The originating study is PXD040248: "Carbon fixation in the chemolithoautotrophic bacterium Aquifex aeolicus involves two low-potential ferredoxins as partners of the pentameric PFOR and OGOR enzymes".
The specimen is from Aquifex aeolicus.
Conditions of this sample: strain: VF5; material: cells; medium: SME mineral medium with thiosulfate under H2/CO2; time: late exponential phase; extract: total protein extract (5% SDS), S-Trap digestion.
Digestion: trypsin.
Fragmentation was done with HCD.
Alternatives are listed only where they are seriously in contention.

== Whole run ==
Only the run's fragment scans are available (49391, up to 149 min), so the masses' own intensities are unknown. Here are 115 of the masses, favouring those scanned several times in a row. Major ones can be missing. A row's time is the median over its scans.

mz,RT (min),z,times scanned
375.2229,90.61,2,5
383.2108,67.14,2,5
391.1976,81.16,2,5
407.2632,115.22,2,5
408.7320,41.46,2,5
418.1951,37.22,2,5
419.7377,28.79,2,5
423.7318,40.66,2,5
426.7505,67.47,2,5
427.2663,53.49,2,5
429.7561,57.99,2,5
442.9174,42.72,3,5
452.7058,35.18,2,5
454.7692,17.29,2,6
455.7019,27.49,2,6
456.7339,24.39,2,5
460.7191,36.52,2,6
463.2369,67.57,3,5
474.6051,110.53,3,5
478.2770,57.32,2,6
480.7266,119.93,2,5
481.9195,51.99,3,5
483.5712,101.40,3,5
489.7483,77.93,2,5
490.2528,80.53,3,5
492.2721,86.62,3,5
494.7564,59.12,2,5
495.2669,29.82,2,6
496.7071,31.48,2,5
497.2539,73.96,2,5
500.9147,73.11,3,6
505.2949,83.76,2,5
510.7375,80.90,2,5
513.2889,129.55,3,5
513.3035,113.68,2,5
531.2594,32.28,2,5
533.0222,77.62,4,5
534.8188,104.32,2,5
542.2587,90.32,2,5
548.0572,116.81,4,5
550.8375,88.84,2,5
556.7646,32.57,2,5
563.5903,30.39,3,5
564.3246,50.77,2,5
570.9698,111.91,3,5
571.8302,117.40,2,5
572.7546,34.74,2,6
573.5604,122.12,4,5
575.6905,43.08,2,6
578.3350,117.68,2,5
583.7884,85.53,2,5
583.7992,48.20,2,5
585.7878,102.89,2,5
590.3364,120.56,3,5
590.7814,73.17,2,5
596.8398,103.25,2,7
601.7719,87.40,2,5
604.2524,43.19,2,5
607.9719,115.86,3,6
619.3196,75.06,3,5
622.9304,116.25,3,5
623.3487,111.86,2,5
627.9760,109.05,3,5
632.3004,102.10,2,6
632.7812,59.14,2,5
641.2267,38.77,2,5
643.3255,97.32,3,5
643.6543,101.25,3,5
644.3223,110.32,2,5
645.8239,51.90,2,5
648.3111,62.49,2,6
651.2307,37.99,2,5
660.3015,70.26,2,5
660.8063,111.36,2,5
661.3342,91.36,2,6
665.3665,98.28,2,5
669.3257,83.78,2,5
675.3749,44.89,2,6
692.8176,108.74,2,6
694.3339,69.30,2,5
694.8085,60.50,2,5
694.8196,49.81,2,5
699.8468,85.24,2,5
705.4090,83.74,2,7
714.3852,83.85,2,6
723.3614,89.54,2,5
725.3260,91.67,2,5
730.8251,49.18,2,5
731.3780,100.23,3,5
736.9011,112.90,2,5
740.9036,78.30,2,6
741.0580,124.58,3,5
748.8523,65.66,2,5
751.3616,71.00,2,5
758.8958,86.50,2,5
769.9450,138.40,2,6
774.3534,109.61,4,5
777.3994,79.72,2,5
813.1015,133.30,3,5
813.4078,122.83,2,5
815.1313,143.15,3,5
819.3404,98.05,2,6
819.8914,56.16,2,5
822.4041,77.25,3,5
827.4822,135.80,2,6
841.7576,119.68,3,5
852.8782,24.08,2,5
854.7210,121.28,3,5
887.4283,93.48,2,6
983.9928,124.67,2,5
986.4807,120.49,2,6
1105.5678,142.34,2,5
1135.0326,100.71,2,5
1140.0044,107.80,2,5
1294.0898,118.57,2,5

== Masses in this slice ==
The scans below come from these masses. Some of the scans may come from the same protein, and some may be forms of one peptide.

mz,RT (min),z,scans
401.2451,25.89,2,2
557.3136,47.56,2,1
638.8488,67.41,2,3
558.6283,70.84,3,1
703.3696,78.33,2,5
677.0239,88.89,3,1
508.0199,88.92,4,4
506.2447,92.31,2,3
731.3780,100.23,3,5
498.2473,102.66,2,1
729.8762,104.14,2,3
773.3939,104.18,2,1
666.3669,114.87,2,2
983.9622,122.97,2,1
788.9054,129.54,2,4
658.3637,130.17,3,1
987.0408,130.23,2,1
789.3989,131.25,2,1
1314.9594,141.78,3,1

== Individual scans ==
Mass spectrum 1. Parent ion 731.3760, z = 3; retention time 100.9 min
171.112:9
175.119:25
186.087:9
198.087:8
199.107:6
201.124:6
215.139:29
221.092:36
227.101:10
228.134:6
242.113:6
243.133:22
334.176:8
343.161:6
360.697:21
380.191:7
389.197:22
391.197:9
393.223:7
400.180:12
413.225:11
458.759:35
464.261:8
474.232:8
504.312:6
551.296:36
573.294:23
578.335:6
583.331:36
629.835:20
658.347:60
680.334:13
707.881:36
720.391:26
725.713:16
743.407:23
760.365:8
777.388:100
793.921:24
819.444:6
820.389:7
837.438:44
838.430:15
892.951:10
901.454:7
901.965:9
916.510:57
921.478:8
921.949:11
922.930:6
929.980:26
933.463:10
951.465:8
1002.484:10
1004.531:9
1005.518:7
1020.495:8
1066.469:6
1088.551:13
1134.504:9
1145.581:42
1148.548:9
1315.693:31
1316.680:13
Ion assignments:
y1	175.119
y3	413.225
y5	583.331
y6	720.391
y6++	360.697
y8	916.510
y8++	458.759
y10	1088.551
y11	1145.581
y11++	573.294
y12++	629.835
y13	1315.693
y13++	658.347
y14++	707.881
y16++	793.921
y17++	837.438
y19++	929.980
b2	221.092
b3	334.176
b4	391.197
y18-NH3++	892.951
b8-H2O	760.365
GL internal	171.112
GQ internal	186.087
LT internal	215.139
GLG internal	228.134
IGGD internal	343.161
Assignment: YGLGQSTAVGIGGDPVHGLTHR (confidence 0.99)
Source protein: Succinate--CoA ligase [ADP-forming] subunit alpha (sucD, O67547)

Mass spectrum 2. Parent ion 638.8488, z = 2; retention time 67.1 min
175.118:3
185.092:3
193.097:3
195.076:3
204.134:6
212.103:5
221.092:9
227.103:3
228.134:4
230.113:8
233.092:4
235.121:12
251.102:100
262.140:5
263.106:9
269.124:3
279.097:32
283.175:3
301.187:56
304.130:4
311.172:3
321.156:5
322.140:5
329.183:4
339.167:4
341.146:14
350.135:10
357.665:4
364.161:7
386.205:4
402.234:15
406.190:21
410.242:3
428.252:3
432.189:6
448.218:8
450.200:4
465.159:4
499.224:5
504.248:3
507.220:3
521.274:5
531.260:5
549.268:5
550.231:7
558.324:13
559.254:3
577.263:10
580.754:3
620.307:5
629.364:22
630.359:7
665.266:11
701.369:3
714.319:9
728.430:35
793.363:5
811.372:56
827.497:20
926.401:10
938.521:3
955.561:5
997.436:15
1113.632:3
Ion assignments:
y2	204.134
y3	301.187
y4	402.234
y6	558.324
y7	629.364
y8	728.430
y9	827.497
y10	955.561
y12	1113.632
b2	221.092
b3	322.140
b4	450.200
b5	549.268
y3-H2O	283.175
y10-NH3	938.521
b3-H2O	304.130
b4-H2O	432.189
b5-H2O	531.260
b7-H2O	701.369
a2	193.097
a5	521.274
VAG internal	228.134
TQV-H2O internal	311.172
TQV internal	329.183
GTQV internal	386.205
TQVV internal	428.252
Assignment: YGTQVVAGVTPGK (confidence 0.99)
Source protein: Succinate--CoA ligase [ADP-forming] subunit alpha (sucD, O67547)

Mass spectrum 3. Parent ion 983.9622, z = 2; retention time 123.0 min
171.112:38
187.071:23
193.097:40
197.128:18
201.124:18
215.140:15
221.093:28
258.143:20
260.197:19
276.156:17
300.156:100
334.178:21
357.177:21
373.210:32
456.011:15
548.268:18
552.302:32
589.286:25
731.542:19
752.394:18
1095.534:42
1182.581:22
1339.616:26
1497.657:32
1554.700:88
Ion assignments:
y2	276.156
y4	552.302
y6	752.394
y11	1339.616
y13	1497.657
y14	1554.700
b2	171.112
b3	300.156
y2-H2O	258.143
GE internal	187.071
GEIG internal	357.177
Assignment: IGEIGGTEEEEAAEYIEK (confidence 0.90)
Source protein: Succinate--CoA ligase [ADP-forming] subunit alpha (sucD, O67547)

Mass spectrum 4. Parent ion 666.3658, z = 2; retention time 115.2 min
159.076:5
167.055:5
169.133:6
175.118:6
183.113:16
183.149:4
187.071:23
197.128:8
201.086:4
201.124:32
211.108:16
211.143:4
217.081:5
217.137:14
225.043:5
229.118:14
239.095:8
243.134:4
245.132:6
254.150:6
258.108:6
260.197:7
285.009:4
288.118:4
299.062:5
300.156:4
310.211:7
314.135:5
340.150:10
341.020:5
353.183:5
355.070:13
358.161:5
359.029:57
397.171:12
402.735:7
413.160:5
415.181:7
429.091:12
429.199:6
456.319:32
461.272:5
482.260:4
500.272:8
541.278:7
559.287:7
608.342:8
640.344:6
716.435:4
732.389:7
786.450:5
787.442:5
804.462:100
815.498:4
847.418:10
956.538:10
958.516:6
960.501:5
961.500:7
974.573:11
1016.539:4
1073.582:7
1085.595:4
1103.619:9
Ion assignments:
y4	461.272
y5	608.342
y7	804.462
y7++	402.735
y9	974.573
y10	1103.619
b2	229.118
b3	358.161
b4	415.181
y7-H2O	786.450
y7-NH3	787.442
y10-H2O	1085.595
b2-H2O	211.108
b3-H2O	340.150
b4-H2O	397.171
a2	201.124
EGI internal	300.156
IPV internal	310.211
PVFNT internal	559.287
Assignment: EVEGIPVFNTVK (confidence 0.99)
Source protein: Succinate--CoA ligase [ADP-forming] subunit alpha (sucD, O67547)

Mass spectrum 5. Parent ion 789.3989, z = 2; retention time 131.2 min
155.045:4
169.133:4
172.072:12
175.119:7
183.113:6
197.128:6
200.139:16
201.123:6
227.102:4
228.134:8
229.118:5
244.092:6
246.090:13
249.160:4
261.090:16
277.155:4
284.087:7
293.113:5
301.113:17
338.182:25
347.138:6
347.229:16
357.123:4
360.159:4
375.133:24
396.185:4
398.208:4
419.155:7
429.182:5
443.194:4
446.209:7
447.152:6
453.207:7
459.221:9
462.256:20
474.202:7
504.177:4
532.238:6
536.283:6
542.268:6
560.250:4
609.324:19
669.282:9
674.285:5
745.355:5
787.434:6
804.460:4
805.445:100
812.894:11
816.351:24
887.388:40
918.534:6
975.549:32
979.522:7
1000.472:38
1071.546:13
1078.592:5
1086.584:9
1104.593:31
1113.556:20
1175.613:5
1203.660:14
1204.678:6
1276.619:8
Ion assignments:
y3	347.229
y4	462.256
y5	609.324
y7	805.445
y8	918.534
y9	975.549
y10	1104.593
y11	1203.660
b3	246.090
b4	375.133
b5	474.202
y7-H2O	787.434
y10-H2O	1086.584
b4-H2O	357.123
a4	347.138
a5	446.209
MEV internal	360.159
PVFN[+0.9840] internal	459.221
Assignment: GGMEVEGIPVFN[+0.9840]TVK (confidence 0.99)
Source protein: Succinate--CoA ligase [ADP-forming] subunit alpha (sucD, O67547)

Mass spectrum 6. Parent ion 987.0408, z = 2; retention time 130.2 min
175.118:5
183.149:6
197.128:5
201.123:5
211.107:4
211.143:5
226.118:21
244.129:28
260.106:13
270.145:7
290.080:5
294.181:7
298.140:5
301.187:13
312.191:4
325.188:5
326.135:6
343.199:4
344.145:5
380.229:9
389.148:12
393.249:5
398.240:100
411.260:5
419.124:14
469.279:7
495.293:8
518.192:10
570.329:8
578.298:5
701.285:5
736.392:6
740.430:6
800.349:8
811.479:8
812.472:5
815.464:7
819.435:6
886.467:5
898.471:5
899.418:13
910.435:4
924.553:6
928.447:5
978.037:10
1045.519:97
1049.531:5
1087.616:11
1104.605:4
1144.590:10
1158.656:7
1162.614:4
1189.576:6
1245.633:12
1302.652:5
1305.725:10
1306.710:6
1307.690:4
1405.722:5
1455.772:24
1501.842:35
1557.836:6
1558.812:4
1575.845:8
Ion assignments:
y3	301.187
y4	398.240
y5	469.279
y6	570.329
y8	740.430
y10	924.553
y11	1087.616
y12	1158.656
y13	1305.725
y15	1501.842
y16++	815.464
b3	344.145
b8	886.467
b9	1049.531
b10	1162.614
b15	1575.845
y4-H2O	380.229
b2-H2O	211.107
b3-H2O	326.135
b15-H2O	1557.836
b15-NH3	1558.812
a2	201.123
parent-H2O++	978.037
PV internal	197.128
DK internal	244.129
TAP internal	270.145
VDK internal	343.199
PVFAY internal	578.298
Assignment: EVDKPVFAYIAGITAPPGK (confidence 0.99)
Source protein: Succinate--CoA ligase [ADP-forming] subunit alpha (sucD, O67547)

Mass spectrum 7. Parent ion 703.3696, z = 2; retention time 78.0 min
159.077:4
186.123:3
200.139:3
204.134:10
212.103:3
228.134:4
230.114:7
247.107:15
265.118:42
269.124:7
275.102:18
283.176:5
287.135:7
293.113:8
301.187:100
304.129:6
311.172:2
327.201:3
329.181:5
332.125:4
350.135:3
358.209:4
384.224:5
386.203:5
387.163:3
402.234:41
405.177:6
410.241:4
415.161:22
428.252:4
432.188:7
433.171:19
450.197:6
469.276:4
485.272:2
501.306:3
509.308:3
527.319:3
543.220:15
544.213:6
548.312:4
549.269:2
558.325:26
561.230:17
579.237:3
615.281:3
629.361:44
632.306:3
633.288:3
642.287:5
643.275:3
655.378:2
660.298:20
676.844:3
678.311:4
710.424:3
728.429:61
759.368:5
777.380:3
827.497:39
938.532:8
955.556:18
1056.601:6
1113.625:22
Compared with scan 2, this peptide measures about 129.04 Da heavier. Shared peaks include that scan's y3, y4, y6, y7, y8, y9, y10 and y12. Moved by the same mass: scan 2's b2 to 350.135 (b3 here), b4 to 579.237 (b5 here), b5 to 678.311 (b6 here).
Ion assignments:
y2	204.134
y3	301.187
y4	402.234
y5	501.306
y6	558.325
y7	629.361
y8	728.429
y9	827.497
y10	955.556
y11	1056.601
y12	1113.625
b2	293.113
b3	350.135
b5	579.237
b6	678.311
b7	777.380
y2-H2O	186.123
y3-H2O	283.176
y4-H2O	384.224
y8-H2O	710.424
y10-NH3	938.532
y10-H2O++	469.276
y12-H2O++	548.312
b2-H2O	275.102
b3-H2O	332.125
b4-H2O	433.171
b5-H2O	561.230
b6-H2O	660.298
b7-H2O	759.368
a2	265.118
GT internal	159.077
QV-CO internal	200.139
TQ-H2O internal	212.103
QV internal	228.134
TQ internal	230.114
GTQ-H2O internal	269.124
GTQ internal	287.135
TQV-H2O internal	311.172
QVV internal	327.201
TQV internal	329.181
GTQV internal	386.203
TQVV internal	428.252
YGTQ internal	450.197
Assignment: EYGTQVVAGVTPGK (confidence 0.99)
Source protein: Succinate--CoA ligase [ADP-forming] subunit alpha (sucD, O67547)

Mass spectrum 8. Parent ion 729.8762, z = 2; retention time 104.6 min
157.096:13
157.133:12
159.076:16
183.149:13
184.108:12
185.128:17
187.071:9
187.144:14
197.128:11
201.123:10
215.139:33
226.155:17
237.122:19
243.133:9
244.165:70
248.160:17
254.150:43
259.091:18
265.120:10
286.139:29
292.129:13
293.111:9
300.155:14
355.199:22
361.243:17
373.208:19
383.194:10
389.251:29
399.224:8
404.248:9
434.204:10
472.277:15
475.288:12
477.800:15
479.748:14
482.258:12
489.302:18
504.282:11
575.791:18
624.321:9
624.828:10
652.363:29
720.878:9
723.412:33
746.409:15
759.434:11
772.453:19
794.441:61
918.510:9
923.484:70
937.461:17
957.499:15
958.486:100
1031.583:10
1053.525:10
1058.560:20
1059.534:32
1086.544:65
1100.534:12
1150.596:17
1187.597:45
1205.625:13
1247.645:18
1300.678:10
Ion assignments:
y2	248.160
y3	361.243
y4	489.302
y5	652.363
y7	794.441
y8	923.484
y9	1086.544
y10	1187.597
y11	1300.678
b2	159.076
b4	373.208
y4-NH3	472.277
b3-H2O	254.150
b4-H2O	355.199
a3	244.165
parent-H2O++	720.878
TL-CO internal	187.144
TL-H2O internal	197.128
TL internal	215.139
TY-CO internal	237.122
TY internal	265.120
YQ internal	292.129
YE internal	293.111
AAYQ internal	434.204
Assignment: GTLTYEAAYQLTK (confidence 0.99)
Source protein: Succinate--CoA ligase [ADP-forming] subunit alpha (sucD, O67547)

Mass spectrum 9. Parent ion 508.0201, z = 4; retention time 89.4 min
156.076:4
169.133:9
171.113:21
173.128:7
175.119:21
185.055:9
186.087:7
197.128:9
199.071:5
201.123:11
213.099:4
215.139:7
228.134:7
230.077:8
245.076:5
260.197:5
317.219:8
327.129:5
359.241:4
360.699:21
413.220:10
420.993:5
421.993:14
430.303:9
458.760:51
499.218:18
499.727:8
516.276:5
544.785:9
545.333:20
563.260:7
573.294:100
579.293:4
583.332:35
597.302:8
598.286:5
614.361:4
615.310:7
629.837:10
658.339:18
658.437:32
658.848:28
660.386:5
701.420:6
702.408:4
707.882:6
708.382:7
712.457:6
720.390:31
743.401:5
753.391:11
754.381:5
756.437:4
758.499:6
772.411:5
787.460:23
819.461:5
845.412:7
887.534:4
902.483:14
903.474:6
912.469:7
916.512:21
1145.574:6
Relative to scan 1, the neutral mass is about 163.05 Da lighter. The peaks in common include scan 1's y6, y6++, y8, y8++, y11, y11++, y12++ and y14++. Shifted by that mass: scan 1's b4 to 228.134 (b3 here).
Ion assignments:
y1	175.119
y5	583.332
y6	720.390
y6++	360.699
y7	819.461
y8	916.512
y8++	458.760
y9++	516.276
y10++	544.785
y11	1145.574
y11++	573.294
y12++	629.837
y14++	707.882
y15++	743.401
b2	171.113
b3	228.134
b7	615.310
b7-H2O	597.302
b7-NH3	598.286
b9-H2O	753.391
b9-NH3	754.381
PV-CO internal	169.133
GQ internal	186.087
PV internal	197.128
LT internal	215.139
GGD internal	230.077
GGDP internal	327.129
y14++ iso1	708.382
Assignment: GLGQSTAVGIGGDPVHGLTHR (confidence 0.99)
Source protein: Succinate--CoA ligase [ADP-forming] subunit alpha (sucD, O67547)

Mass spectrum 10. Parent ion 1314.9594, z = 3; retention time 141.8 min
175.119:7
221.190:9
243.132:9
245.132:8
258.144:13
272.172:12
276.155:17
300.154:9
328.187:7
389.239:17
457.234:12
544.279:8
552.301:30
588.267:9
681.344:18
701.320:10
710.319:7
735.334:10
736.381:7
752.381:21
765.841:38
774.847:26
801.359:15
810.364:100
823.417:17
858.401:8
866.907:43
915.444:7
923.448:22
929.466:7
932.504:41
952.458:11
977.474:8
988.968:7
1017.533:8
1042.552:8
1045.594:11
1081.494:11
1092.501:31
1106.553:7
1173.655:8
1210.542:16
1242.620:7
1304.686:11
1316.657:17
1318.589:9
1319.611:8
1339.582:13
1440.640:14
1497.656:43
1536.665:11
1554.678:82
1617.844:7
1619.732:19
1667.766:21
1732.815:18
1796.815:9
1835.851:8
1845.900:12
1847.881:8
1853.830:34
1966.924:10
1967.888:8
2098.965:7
Relative to scan 3, the neutral mass is about 1975.95 Da heavier. Recurring here: that scan's y2, y4, y6, y13 and y14.
Ion assignments:
y2	276.155
y3	389.239
y4	552.301
y5	681.344
y6	752.381
y7	823.417
y8	952.458
y9	1081.494
y10	1210.542
y11	1339.582
y12	1440.640
y13	1497.656
y14	1554.678
y15	1667.766
y16	1796.815
y17	1853.830
y18	1966.924
b3	328.187
b4	457.234
b5	588.267
b6	735.334
b8	977.474
b9	1092.501
b11	1318.589
b12++	710.319
b13++	774.847
b14	1619.732
b14++	810.364
b15	1732.815
b15++	866.907
b16	1845.900
b16++	923.448
b17++	988.968
y2-H2O	258.144
y14-H2O	1536.665
b12-H2O++	701.320
b13-H2O++	765.841
b14-H2O++	801.359
b15-NH3++	858.401
IE internal	243.132
LM internal	245.132
IGE internal	300.154
Assignment: DVIEMFNKDPETEAILMIGEIGGTEEEEAAEYIEK (confidence 0.90)
Source protein: Succinate--CoA ligase [ADP-forming] subunit alpha (sucD, O67547)

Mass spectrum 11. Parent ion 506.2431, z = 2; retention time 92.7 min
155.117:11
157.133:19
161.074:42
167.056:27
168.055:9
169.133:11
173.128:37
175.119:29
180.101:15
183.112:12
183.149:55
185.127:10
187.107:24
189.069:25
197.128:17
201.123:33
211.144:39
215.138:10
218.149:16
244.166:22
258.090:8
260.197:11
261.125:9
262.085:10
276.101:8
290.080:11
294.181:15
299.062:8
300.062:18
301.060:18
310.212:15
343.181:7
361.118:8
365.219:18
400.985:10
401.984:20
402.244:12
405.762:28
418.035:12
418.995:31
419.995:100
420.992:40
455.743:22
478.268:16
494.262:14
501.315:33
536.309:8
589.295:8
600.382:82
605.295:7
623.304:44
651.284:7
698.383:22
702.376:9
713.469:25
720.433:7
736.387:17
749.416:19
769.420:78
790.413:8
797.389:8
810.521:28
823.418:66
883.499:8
Ion assignments:
y6	797.389
a2	187.107
Assignment: DVIEM[+15.9949]FNK (confidence 0.60)
Source protein: Succinate--CoA ligase [ADP-forming] subunit alpha (sucD, O67547), if the peptide is right

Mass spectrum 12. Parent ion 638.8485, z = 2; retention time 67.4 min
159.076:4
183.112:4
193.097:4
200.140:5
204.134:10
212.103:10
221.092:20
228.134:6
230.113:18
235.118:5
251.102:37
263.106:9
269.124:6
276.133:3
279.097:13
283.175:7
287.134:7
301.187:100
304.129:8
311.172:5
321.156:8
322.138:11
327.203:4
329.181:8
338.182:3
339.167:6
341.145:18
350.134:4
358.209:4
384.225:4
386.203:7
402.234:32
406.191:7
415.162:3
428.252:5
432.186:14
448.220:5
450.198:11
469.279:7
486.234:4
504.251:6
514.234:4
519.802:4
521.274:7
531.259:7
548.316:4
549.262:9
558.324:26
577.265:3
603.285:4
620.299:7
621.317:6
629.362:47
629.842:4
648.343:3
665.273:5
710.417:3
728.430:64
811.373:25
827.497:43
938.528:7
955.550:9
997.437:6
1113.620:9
Same precursor as scan 2 and at about the same time. Shared peaks include that scan's y3, y4, y6, y7, y8, y9, y10 and y12.
Ion assignments:
y2	204.134
y3	301.187
y4	402.234
y6	558.324
y7	629.362
y8	728.430
y9	827.497
y10	955.550
y12	1113.620
b2	221.092
b3	322.138
b4	450.198
b5	549.262
y3-H2O	283.175
y4-H2O	384.225
y8-H2O	710.417
y10-NH3	938.528
y10-H2O++	469.279
y11-H2O++	519.802
y12-H2O++	548.316
b3-H2O	304.129
b4-H2O	432.186
b5-H2O	531.259
a2	193.097
a5	521.274
parent-H2O++	629.842
GT internal	159.076
QV-CO internal	200.140
TQ-H2O internal	212.103
QV internal	228.134
TQ internal	230.113
GTQ-H2O internal	269.124
GTQ internal	287.134
TQV-H2O internal	311.172
QVV internal	327.203
TQV internal	329.181
GTQV internal	386.203
TQVV internal	428.252
Assignment: YGTQVVAGVTPGK (confidence 0.99)
Source protein: Succinate--CoA ligase [ADP-forming] subunit alpha (sucD, O67547)

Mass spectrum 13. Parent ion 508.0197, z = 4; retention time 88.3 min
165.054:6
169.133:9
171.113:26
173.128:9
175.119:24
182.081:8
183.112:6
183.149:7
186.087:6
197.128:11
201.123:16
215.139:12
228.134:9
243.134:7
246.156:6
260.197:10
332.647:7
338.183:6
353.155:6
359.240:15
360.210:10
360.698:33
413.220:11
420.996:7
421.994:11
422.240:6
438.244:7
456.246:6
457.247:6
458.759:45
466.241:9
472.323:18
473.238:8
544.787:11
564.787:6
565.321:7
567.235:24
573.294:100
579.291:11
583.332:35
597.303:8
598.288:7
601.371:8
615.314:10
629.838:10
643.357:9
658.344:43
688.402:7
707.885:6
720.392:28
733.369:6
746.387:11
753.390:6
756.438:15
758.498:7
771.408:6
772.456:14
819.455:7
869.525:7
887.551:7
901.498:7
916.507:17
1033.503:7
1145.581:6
The same precursor as scan 9. The peaks in common include that scan's y7, y8, y8++, y10++, y11, y11++, y12++ and y14++.
Ion assignments:
y1	175.119
y3	413.220
y5	583.332
y6	720.392
y6++	360.698
y7	819.455
y8	916.507
y8++	458.759
y10++	544.787
y11	1145.581
y11++	573.294
y12++	629.838
y13++	658.344
y14++	707.885
b2	171.113
b3	228.134
b7	615.314
b9	771.408
y5-H2O	565.321
y11-NH3++	564.787
b4-H2O	338.183
b7-H2O	597.303
b7-NH3	598.288
b9-H2O	753.390
PV-CO internal	169.133
GQ internal	186.087
PV internal	197.128
LT internal	215.139
Assignment: GLGQSTAVGIGGDPVHGLTHR (confidence 0.99)
Source protein: Succinate--CoA ligase [ADP-forming] subunit alpha (sucD, O67547)

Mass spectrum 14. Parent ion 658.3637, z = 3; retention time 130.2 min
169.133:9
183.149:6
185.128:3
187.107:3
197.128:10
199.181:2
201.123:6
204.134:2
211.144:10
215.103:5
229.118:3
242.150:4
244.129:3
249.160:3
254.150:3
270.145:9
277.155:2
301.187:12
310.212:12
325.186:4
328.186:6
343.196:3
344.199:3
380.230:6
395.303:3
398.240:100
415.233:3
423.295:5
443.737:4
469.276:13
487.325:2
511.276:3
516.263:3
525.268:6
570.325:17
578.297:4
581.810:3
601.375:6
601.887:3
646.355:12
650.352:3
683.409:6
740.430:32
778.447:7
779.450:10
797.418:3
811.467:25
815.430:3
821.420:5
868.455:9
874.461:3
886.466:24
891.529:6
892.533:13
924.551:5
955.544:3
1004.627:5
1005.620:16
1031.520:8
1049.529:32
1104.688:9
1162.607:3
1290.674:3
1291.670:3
Same neutral mass as scan 6, in a different charge state and at about the same time. Recurring here: that scan's b9, b10, y3, y4, y5, y6, y8 and y10.
Ion assignments:
y2	204.134
y3	301.187
y4	398.240
y5	469.276
y6	570.325
y7	683.409
y8	740.430
y9	811.467
y10	924.551
b2	229.118
b7	815.430
b8	886.466
b8++	443.737
b9	1049.529
b9++	525.268
b10	1162.607
b10++	581.810
b12	1290.674
y2-NH3	187.107
y4-H2O	380.230
y6-NH3++	277.155
b6-H2O	650.352
b7-H2O	797.418
b8-H2O	868.455
b9-H2O	1031.520
b9-H2O++	516.263
a2	201.123
PV-CO internal	169.133
IA internal	185.128
PV internal	197.128
VD internal	215.103
IAG internal	242.150
DK internal	244.129
TAP internal	270.145
VDK internal	343.196
PVF internal	344.199
PVFA internal	415.233
PVFAY internal	578.297
b12 iso1	1291.670
Assignment: EVDKPVFAYIAGITAPPGK (confidence 0.99)
Source protein: Succinate--CoA ligase [ADP-forming] subunit alpha (sucD, O67547)

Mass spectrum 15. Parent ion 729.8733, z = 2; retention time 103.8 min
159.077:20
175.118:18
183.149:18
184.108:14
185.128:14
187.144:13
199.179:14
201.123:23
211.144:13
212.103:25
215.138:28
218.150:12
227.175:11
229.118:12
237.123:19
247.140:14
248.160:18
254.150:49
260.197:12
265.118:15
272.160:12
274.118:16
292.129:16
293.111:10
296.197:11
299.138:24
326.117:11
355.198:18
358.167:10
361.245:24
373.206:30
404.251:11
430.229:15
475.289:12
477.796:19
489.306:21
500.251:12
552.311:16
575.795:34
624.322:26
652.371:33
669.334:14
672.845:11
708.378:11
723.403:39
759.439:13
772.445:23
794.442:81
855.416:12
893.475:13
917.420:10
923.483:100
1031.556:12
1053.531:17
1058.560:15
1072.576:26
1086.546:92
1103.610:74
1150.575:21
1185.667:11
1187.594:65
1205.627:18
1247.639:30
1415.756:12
Same precursor as scan 8. The peaks in common include scan 8's y2, y3, y4, y5, y7, y8, y9 and y10.
Ion assignments:
y2	248.160
y3	361.245
y4	489.306
y5	652.371
y6	723.403
y7	794.442
y8	923.483
y9	1086.546
y10	1187.594
b2	159.077
b3	272.160
b4	373.206
b3-H2O	254.150
b4-H2O	355.198
TL-CO internal	187.144
TL internal	215.138
TY-CO internal	237.123
TY internal	265.118
YQ internal	292.129
YE internal	293.111
Assignment: GTLTYEAAYQLTK (confidence 0.90)
Source protein: Succinate--CoA ligase [ADP-forming] subunit alpha (sucD, O67547)

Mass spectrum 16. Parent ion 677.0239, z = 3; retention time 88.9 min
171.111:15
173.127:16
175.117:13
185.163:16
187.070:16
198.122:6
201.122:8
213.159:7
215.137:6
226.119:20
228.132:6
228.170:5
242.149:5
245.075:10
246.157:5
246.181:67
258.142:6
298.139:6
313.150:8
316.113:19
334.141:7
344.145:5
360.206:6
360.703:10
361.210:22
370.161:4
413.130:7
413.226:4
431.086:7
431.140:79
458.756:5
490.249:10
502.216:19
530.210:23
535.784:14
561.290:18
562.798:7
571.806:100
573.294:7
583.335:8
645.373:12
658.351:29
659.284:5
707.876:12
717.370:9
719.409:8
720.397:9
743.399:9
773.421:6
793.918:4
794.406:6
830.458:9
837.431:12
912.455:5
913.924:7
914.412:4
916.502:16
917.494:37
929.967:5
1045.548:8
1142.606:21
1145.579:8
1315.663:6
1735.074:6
The same neutral mass as scan 13, at another charge. The peaks in common include scan 13's y6, y6++, y8, y8++, y11, y11++, y13++ and y14++.
Ion assignments:
y1	175.117
y3	413.226
y5	583.335
y6	720.397
y6++	360.703
y8	916.502
y8++	458.756
y11	1145.579
y11++	573.294
y13	1315.663
y13++	658.351
y14++	707.876
y15++	743.399
y16++	793.918
y17++	837.431
y19++	929.967
b2	171.111
b3	228.132
y10-H2O++	535.784
Assignment: GLGQSTAVGIGGDPVHGLTHR (confidence 0.99)
Source protein: Succinate--CoA ligase [ADP-forming] subunit alpha (sucD, O67547)

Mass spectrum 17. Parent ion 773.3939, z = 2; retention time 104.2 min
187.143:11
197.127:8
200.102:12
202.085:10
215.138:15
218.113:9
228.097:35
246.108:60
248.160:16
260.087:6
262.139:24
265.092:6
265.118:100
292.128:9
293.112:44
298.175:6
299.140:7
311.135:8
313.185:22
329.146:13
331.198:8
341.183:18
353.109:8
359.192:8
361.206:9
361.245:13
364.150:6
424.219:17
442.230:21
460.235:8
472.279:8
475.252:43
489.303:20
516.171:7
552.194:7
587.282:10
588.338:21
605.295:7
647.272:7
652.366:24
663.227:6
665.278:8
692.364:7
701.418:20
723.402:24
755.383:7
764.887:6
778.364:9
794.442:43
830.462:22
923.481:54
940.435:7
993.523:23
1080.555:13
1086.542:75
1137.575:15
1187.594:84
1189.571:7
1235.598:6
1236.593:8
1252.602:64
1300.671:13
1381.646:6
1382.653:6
Against scan 8, the neutral mass is about 87.04 Da heavier. Recurring here: scan 8's y3, y4, y5, y7, y8, y9, y10 and y11. Moved by the same mass: scan 8's b2 to 246.108 (b3 here), b4 to 460.235 (b5 here).
Ion assignments:
y2	248.160
y3	361.245
y4	489.303
y5	652.366
y6	723.402
y7	794.442
y8	923.481
y9	1086.542
y10	1187.594
y11	1300.671
b3	246.108
b4	359.192
b5	460.235
y4-NH3	472.279
y12-H2O++	692.364
b3-H2O	228.097
b4-H2O	341.183
b5-H2O	442.230
b6-H2O	605.295
b13-NH3	1382.653
a3	218.113
a4	331.198
TL-CO internal	187.143
TL-H2O internal	197.127
TL internal	215.138
TY internal	265.118
YQ internal	292.128
YE internal	293.112
YEA internal	364.150
Assignment: SGTLTYEAAYQLTK (confidence 0.99)
Source protein: Succinate--CoA ligase [ADP-forming] subunit alpha (sucD, O67547)

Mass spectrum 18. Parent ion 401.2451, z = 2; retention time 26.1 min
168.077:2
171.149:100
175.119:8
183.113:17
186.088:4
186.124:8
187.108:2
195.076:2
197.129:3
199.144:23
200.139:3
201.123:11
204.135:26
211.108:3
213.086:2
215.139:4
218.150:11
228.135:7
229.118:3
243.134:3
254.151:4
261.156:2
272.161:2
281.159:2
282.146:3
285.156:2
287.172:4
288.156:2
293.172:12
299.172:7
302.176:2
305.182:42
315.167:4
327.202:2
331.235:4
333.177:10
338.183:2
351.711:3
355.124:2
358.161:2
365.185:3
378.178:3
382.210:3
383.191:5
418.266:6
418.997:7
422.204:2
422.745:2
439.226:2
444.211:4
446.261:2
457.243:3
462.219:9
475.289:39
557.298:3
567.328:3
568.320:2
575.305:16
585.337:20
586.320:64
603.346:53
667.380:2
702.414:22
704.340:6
Ion assignments:
y2	204.135
y3	305.182
y4	418.266
y5	475.289
y6	603.346
y6++	302.176
y7	702.414
y7++	351.711
b2	199.144
b3	327.202
y2-H2O	186.124
y2-NH3	187.108
y3-H2O	287.172
y3-NH3	288.156
y4-NH3++	201.123
y6-H2O	585.337
y6-NH3	586.320
y6-H2O++	293.172
a2	171.149
QG internal	186.088
IT-H2O internal	197.129
VQ-CO internal	200.139
IT internal	215.139
VQ internal	228.135
GIT-H2O internal	254.151
GIT internal	272.161
VQG internal	285.156
QGI internal	299.172
Assignment: VVQGITGK (confidence 0.99)
Source protein: Succinate--CoA ligase [ADP-forming] subunit alpha (sucD, O67547)

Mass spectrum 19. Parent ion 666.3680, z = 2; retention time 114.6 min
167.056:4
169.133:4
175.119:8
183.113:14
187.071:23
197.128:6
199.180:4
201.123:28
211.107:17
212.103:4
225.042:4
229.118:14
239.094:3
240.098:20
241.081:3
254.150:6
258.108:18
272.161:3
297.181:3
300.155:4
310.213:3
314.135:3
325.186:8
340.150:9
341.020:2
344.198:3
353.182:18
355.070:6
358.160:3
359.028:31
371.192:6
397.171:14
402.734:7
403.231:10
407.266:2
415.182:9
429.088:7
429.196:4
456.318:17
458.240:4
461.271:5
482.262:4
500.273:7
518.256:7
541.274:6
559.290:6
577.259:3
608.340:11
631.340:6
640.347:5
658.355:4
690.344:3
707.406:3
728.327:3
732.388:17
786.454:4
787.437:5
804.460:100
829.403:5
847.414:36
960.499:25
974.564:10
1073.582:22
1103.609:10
Same precursor as scan 4. Recurring here: scan 4's b3, b4, y4, y5, y7, y7++, y9 and y10.
Ion assignments:
y4	461.271
y5	608.340
y6	707.406
y7	804.460
y7++	402.734
y9	974.564
y10	1103.609
b2	229.118
b3	358.160
b4	415.182
y7-H2O	786.454
y7-NH3	787.437
b2-H2O	211.107
b3-H2O	340.150
b4-H2O	397.171
a2	201.123
EGI internal	300.155
IPV internal	310.213
PVF internal	344.198
PVFN internal	458.240
PVFNT internal	559.290
PVFNTV internal	658.355
Assignment: EVEGIPVFNTVK (confidence 0.90)
Source protein: Succinate--CoA ligase [ADP-forming] subunit alpha (sucD, O67547)

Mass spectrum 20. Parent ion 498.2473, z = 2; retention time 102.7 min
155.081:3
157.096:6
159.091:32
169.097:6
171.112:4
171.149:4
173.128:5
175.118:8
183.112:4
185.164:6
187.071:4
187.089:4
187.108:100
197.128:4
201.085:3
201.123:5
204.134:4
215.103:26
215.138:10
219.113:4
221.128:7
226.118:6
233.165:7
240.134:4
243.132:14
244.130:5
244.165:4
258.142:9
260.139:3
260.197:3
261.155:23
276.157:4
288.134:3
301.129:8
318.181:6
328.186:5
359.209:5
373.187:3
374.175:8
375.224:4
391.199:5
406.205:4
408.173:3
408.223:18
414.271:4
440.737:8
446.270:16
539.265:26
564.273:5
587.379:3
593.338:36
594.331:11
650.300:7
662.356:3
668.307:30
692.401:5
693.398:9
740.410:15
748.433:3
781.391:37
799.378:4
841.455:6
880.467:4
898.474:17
Ion assignments:
y2	261.155
y3	408.223
y4	539.265
y5	668.307
y6	781.391
y6++	391.199
y7	880.467
y7++	440.737
b2	215.103
b3	328.186
y2-NH3	244.130
y5-H2O	650.300
a2	187.108
IE-CO internal	215.138
IE internal	243.132
IEM internal	374.175
Assignment: DVIEMFNK (confidence 0.99)
Source protein: Succinate--CoA ligase [ADP-forming] subunit alpha (sucD, O67547)

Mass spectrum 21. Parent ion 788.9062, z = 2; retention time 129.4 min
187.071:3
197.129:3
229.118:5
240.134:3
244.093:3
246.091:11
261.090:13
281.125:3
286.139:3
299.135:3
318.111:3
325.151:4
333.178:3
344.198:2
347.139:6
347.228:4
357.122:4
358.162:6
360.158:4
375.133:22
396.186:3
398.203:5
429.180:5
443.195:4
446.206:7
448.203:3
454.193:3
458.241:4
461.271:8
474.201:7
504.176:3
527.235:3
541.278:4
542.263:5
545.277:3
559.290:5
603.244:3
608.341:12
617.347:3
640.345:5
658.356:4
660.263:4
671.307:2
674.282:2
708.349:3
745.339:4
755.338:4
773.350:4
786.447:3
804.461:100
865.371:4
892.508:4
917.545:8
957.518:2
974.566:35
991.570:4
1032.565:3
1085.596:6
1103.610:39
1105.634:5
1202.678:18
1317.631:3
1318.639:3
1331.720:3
Relative to scan 5, the neutral mass is about 0.99 Da lighter. Recurring here: scan 5's b3, b4, b5 and y3. Shifted by that mass: that scan's y4 to 461.271, y5 to 608.341, y7 to 804.461, y8 to 917.545, y9 to 974.566.
Ion assignments:
y3	347.228
y4	461.271
y5	608.341
y7	804.461
y8	917.545
y9	974.566
y10	1103.610
y11	1202.678
y12	1331.720
b3	246.091
b4	375.133
b5	474.201
b6	603.244
b7	660.263
b8	773.350
y7-H2O	786.447
y10-H2O	1085.596
b4-H2O	357.122
b8-H2O	755.338
a4	347.139
a5	446.206
EG internal	187.071
PV internal	197.129
EV internal	229.118
ME internal	261.090
VEG internal	286.139
GME internal	318.111
PVF internal	344.198
EVE internal	358.162
MEV internal	360.158
PVFN internal	458.241
PVFNT internal	559.290
PVFNTV internal	658.356
Assignment: GGMEVEGIPVFNTVK (confidence 0.99)
Source protein: Succinate--CoA ligase [ADP-forming] subunit alpha (sucD, O67547)

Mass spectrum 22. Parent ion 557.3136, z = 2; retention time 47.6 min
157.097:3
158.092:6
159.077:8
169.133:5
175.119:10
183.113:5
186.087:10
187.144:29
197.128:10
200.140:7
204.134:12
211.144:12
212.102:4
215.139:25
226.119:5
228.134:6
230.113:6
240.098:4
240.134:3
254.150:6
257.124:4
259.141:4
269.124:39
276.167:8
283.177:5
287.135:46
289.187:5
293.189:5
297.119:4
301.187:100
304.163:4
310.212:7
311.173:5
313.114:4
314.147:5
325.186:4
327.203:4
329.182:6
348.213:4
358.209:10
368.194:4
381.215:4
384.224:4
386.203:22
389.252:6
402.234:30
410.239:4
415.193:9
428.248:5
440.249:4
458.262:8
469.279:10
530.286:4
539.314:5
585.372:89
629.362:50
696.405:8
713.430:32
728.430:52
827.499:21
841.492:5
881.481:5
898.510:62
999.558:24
Compared with scan 12, this peptide measures about 163.07 Da lighter. The peaks in common include scan 12's y2, y3, y4, y7, y8 and y9. Shifted by that mass: that scan's b4 to 287.135 (b3 here).
Ion assignments:
y2	204.134
y3	301.187
y4	402.234
y7	629.362
y8	728.430
y9	827.499
b2	159.077
b3	287.135
b4	386.203
y3-H2O	283.177
y4-H2O	384.224
y10-H2O++	469.279
b3-H2O	269.124
b4-H2O	368.194
a3	259.141
a4	358.209
GV internal	157.097
QV-CO internal	200.140
TQ-H2O internal	212.102
QV internal	228.134
TQ internal	230.113
TQV-H2O internal	311.173
QVV internal	327.203
TQV internal	329.182
TQVV internal	428.248
Assignment: GTQVVAGVTPGK (confidence 0.90)
Source protein: Succinate--CoA ligase [ADP-forming] subunit alpha (sucD, O67547)

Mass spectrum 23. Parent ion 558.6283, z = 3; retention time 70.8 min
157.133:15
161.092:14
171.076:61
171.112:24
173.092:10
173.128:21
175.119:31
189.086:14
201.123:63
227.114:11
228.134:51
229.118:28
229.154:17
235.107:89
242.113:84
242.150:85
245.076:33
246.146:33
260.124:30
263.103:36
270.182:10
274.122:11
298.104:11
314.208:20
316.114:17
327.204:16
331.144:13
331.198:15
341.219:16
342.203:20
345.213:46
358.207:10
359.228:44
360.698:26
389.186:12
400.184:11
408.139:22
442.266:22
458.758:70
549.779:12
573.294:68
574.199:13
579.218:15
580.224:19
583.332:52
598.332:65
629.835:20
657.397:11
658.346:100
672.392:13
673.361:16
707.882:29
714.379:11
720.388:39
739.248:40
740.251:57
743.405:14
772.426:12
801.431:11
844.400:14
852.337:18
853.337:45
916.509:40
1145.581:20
Relative to scan 13, this peptide measures about 355.19 Da lighter. Shared peaks include scan 13's y6++, y8, y8++, y11, y11++, y12++, y13++ and y14++. Moved by the same mass: scan 13's b7 to 260.124 (b3 here).
Ion assignments:
y1	175.119
y5	583.332
y6	720.388
y6++	360.698
y8	916.509
y8++	458.758
y11	1145.581
y11++	573.294
y12++	629.835
y13++	658.346
y14++	707.882
y15++	743.405
b2	189.086
b3	260.124
b2-H2O	171.076
b3-H2O	242.113
a2	161.092
AVG internal	228.134
VGI internal	270.182
VGIG internal	327.204
AVGI internal	341.219
Assignment: STAVGIGGDPVHGLTHR (confidence 0.99)
Source protein: Succinate--CoA ligase [ADP-forming] subunit alpha (sucD, O67547)

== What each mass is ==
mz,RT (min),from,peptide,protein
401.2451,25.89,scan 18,VVQGITGK,sucD
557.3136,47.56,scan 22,GTQVVAGVTPGK,sucD
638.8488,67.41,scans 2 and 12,YGTQVVAGVTPGK,sucD
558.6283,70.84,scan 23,STAVGIGGDPVHGLTHR,sucD
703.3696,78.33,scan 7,EYGTQVVAGVTPGK,sucD
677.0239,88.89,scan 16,GLGQSTAVGIGGDPVHGLTHR,sucD
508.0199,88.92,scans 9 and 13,GLGQSTAVGIGGDPVHGLTHR,sucD
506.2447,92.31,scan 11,DVIEM[+15.9949]FNK (uncertain),"sucD, if the peptide is right"
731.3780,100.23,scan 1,YGLGQSTAVGIGGDPVHGLTHR,sucD
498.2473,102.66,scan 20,DVIEMFNK,sucD
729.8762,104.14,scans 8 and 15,GTLTYEAAYQLTK,sucD
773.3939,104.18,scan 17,SGTLTYEAAYQLTK,sucD
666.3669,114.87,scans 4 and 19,EVEGIPVFNTVK,sucD
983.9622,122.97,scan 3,IGEIGGTEEEEAAEYIEK,sucD
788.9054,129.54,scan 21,GGMEVEGIPVFNTVK,sucD
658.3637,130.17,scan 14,EVDKPVFAYIAGITAPPGK,sucD
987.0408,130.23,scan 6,EVDKPVFAYIAGITAPPGK,sucD
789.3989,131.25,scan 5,GGMEVEGIPVFN[+0.9840]TVK,sucD
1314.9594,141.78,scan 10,DVIEMFNKDPETEAILMIGEIGGTEEEEAAEYIEK,sucD

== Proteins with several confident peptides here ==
- Scans 1, 2, 3, 4, 5, 6, 7, 8, 9, 10, 12, 13, 14, 15, 16, 17, 18, 19, 20, 21, 22 and 23: 15 peptides of Succinate--CoA ligase [ADP-forming] subunit alpha (sucD, O67547). These scans cover residues 12-19, 30-58 and 156-245 of its 305 residues. Scan 11 may belong here too.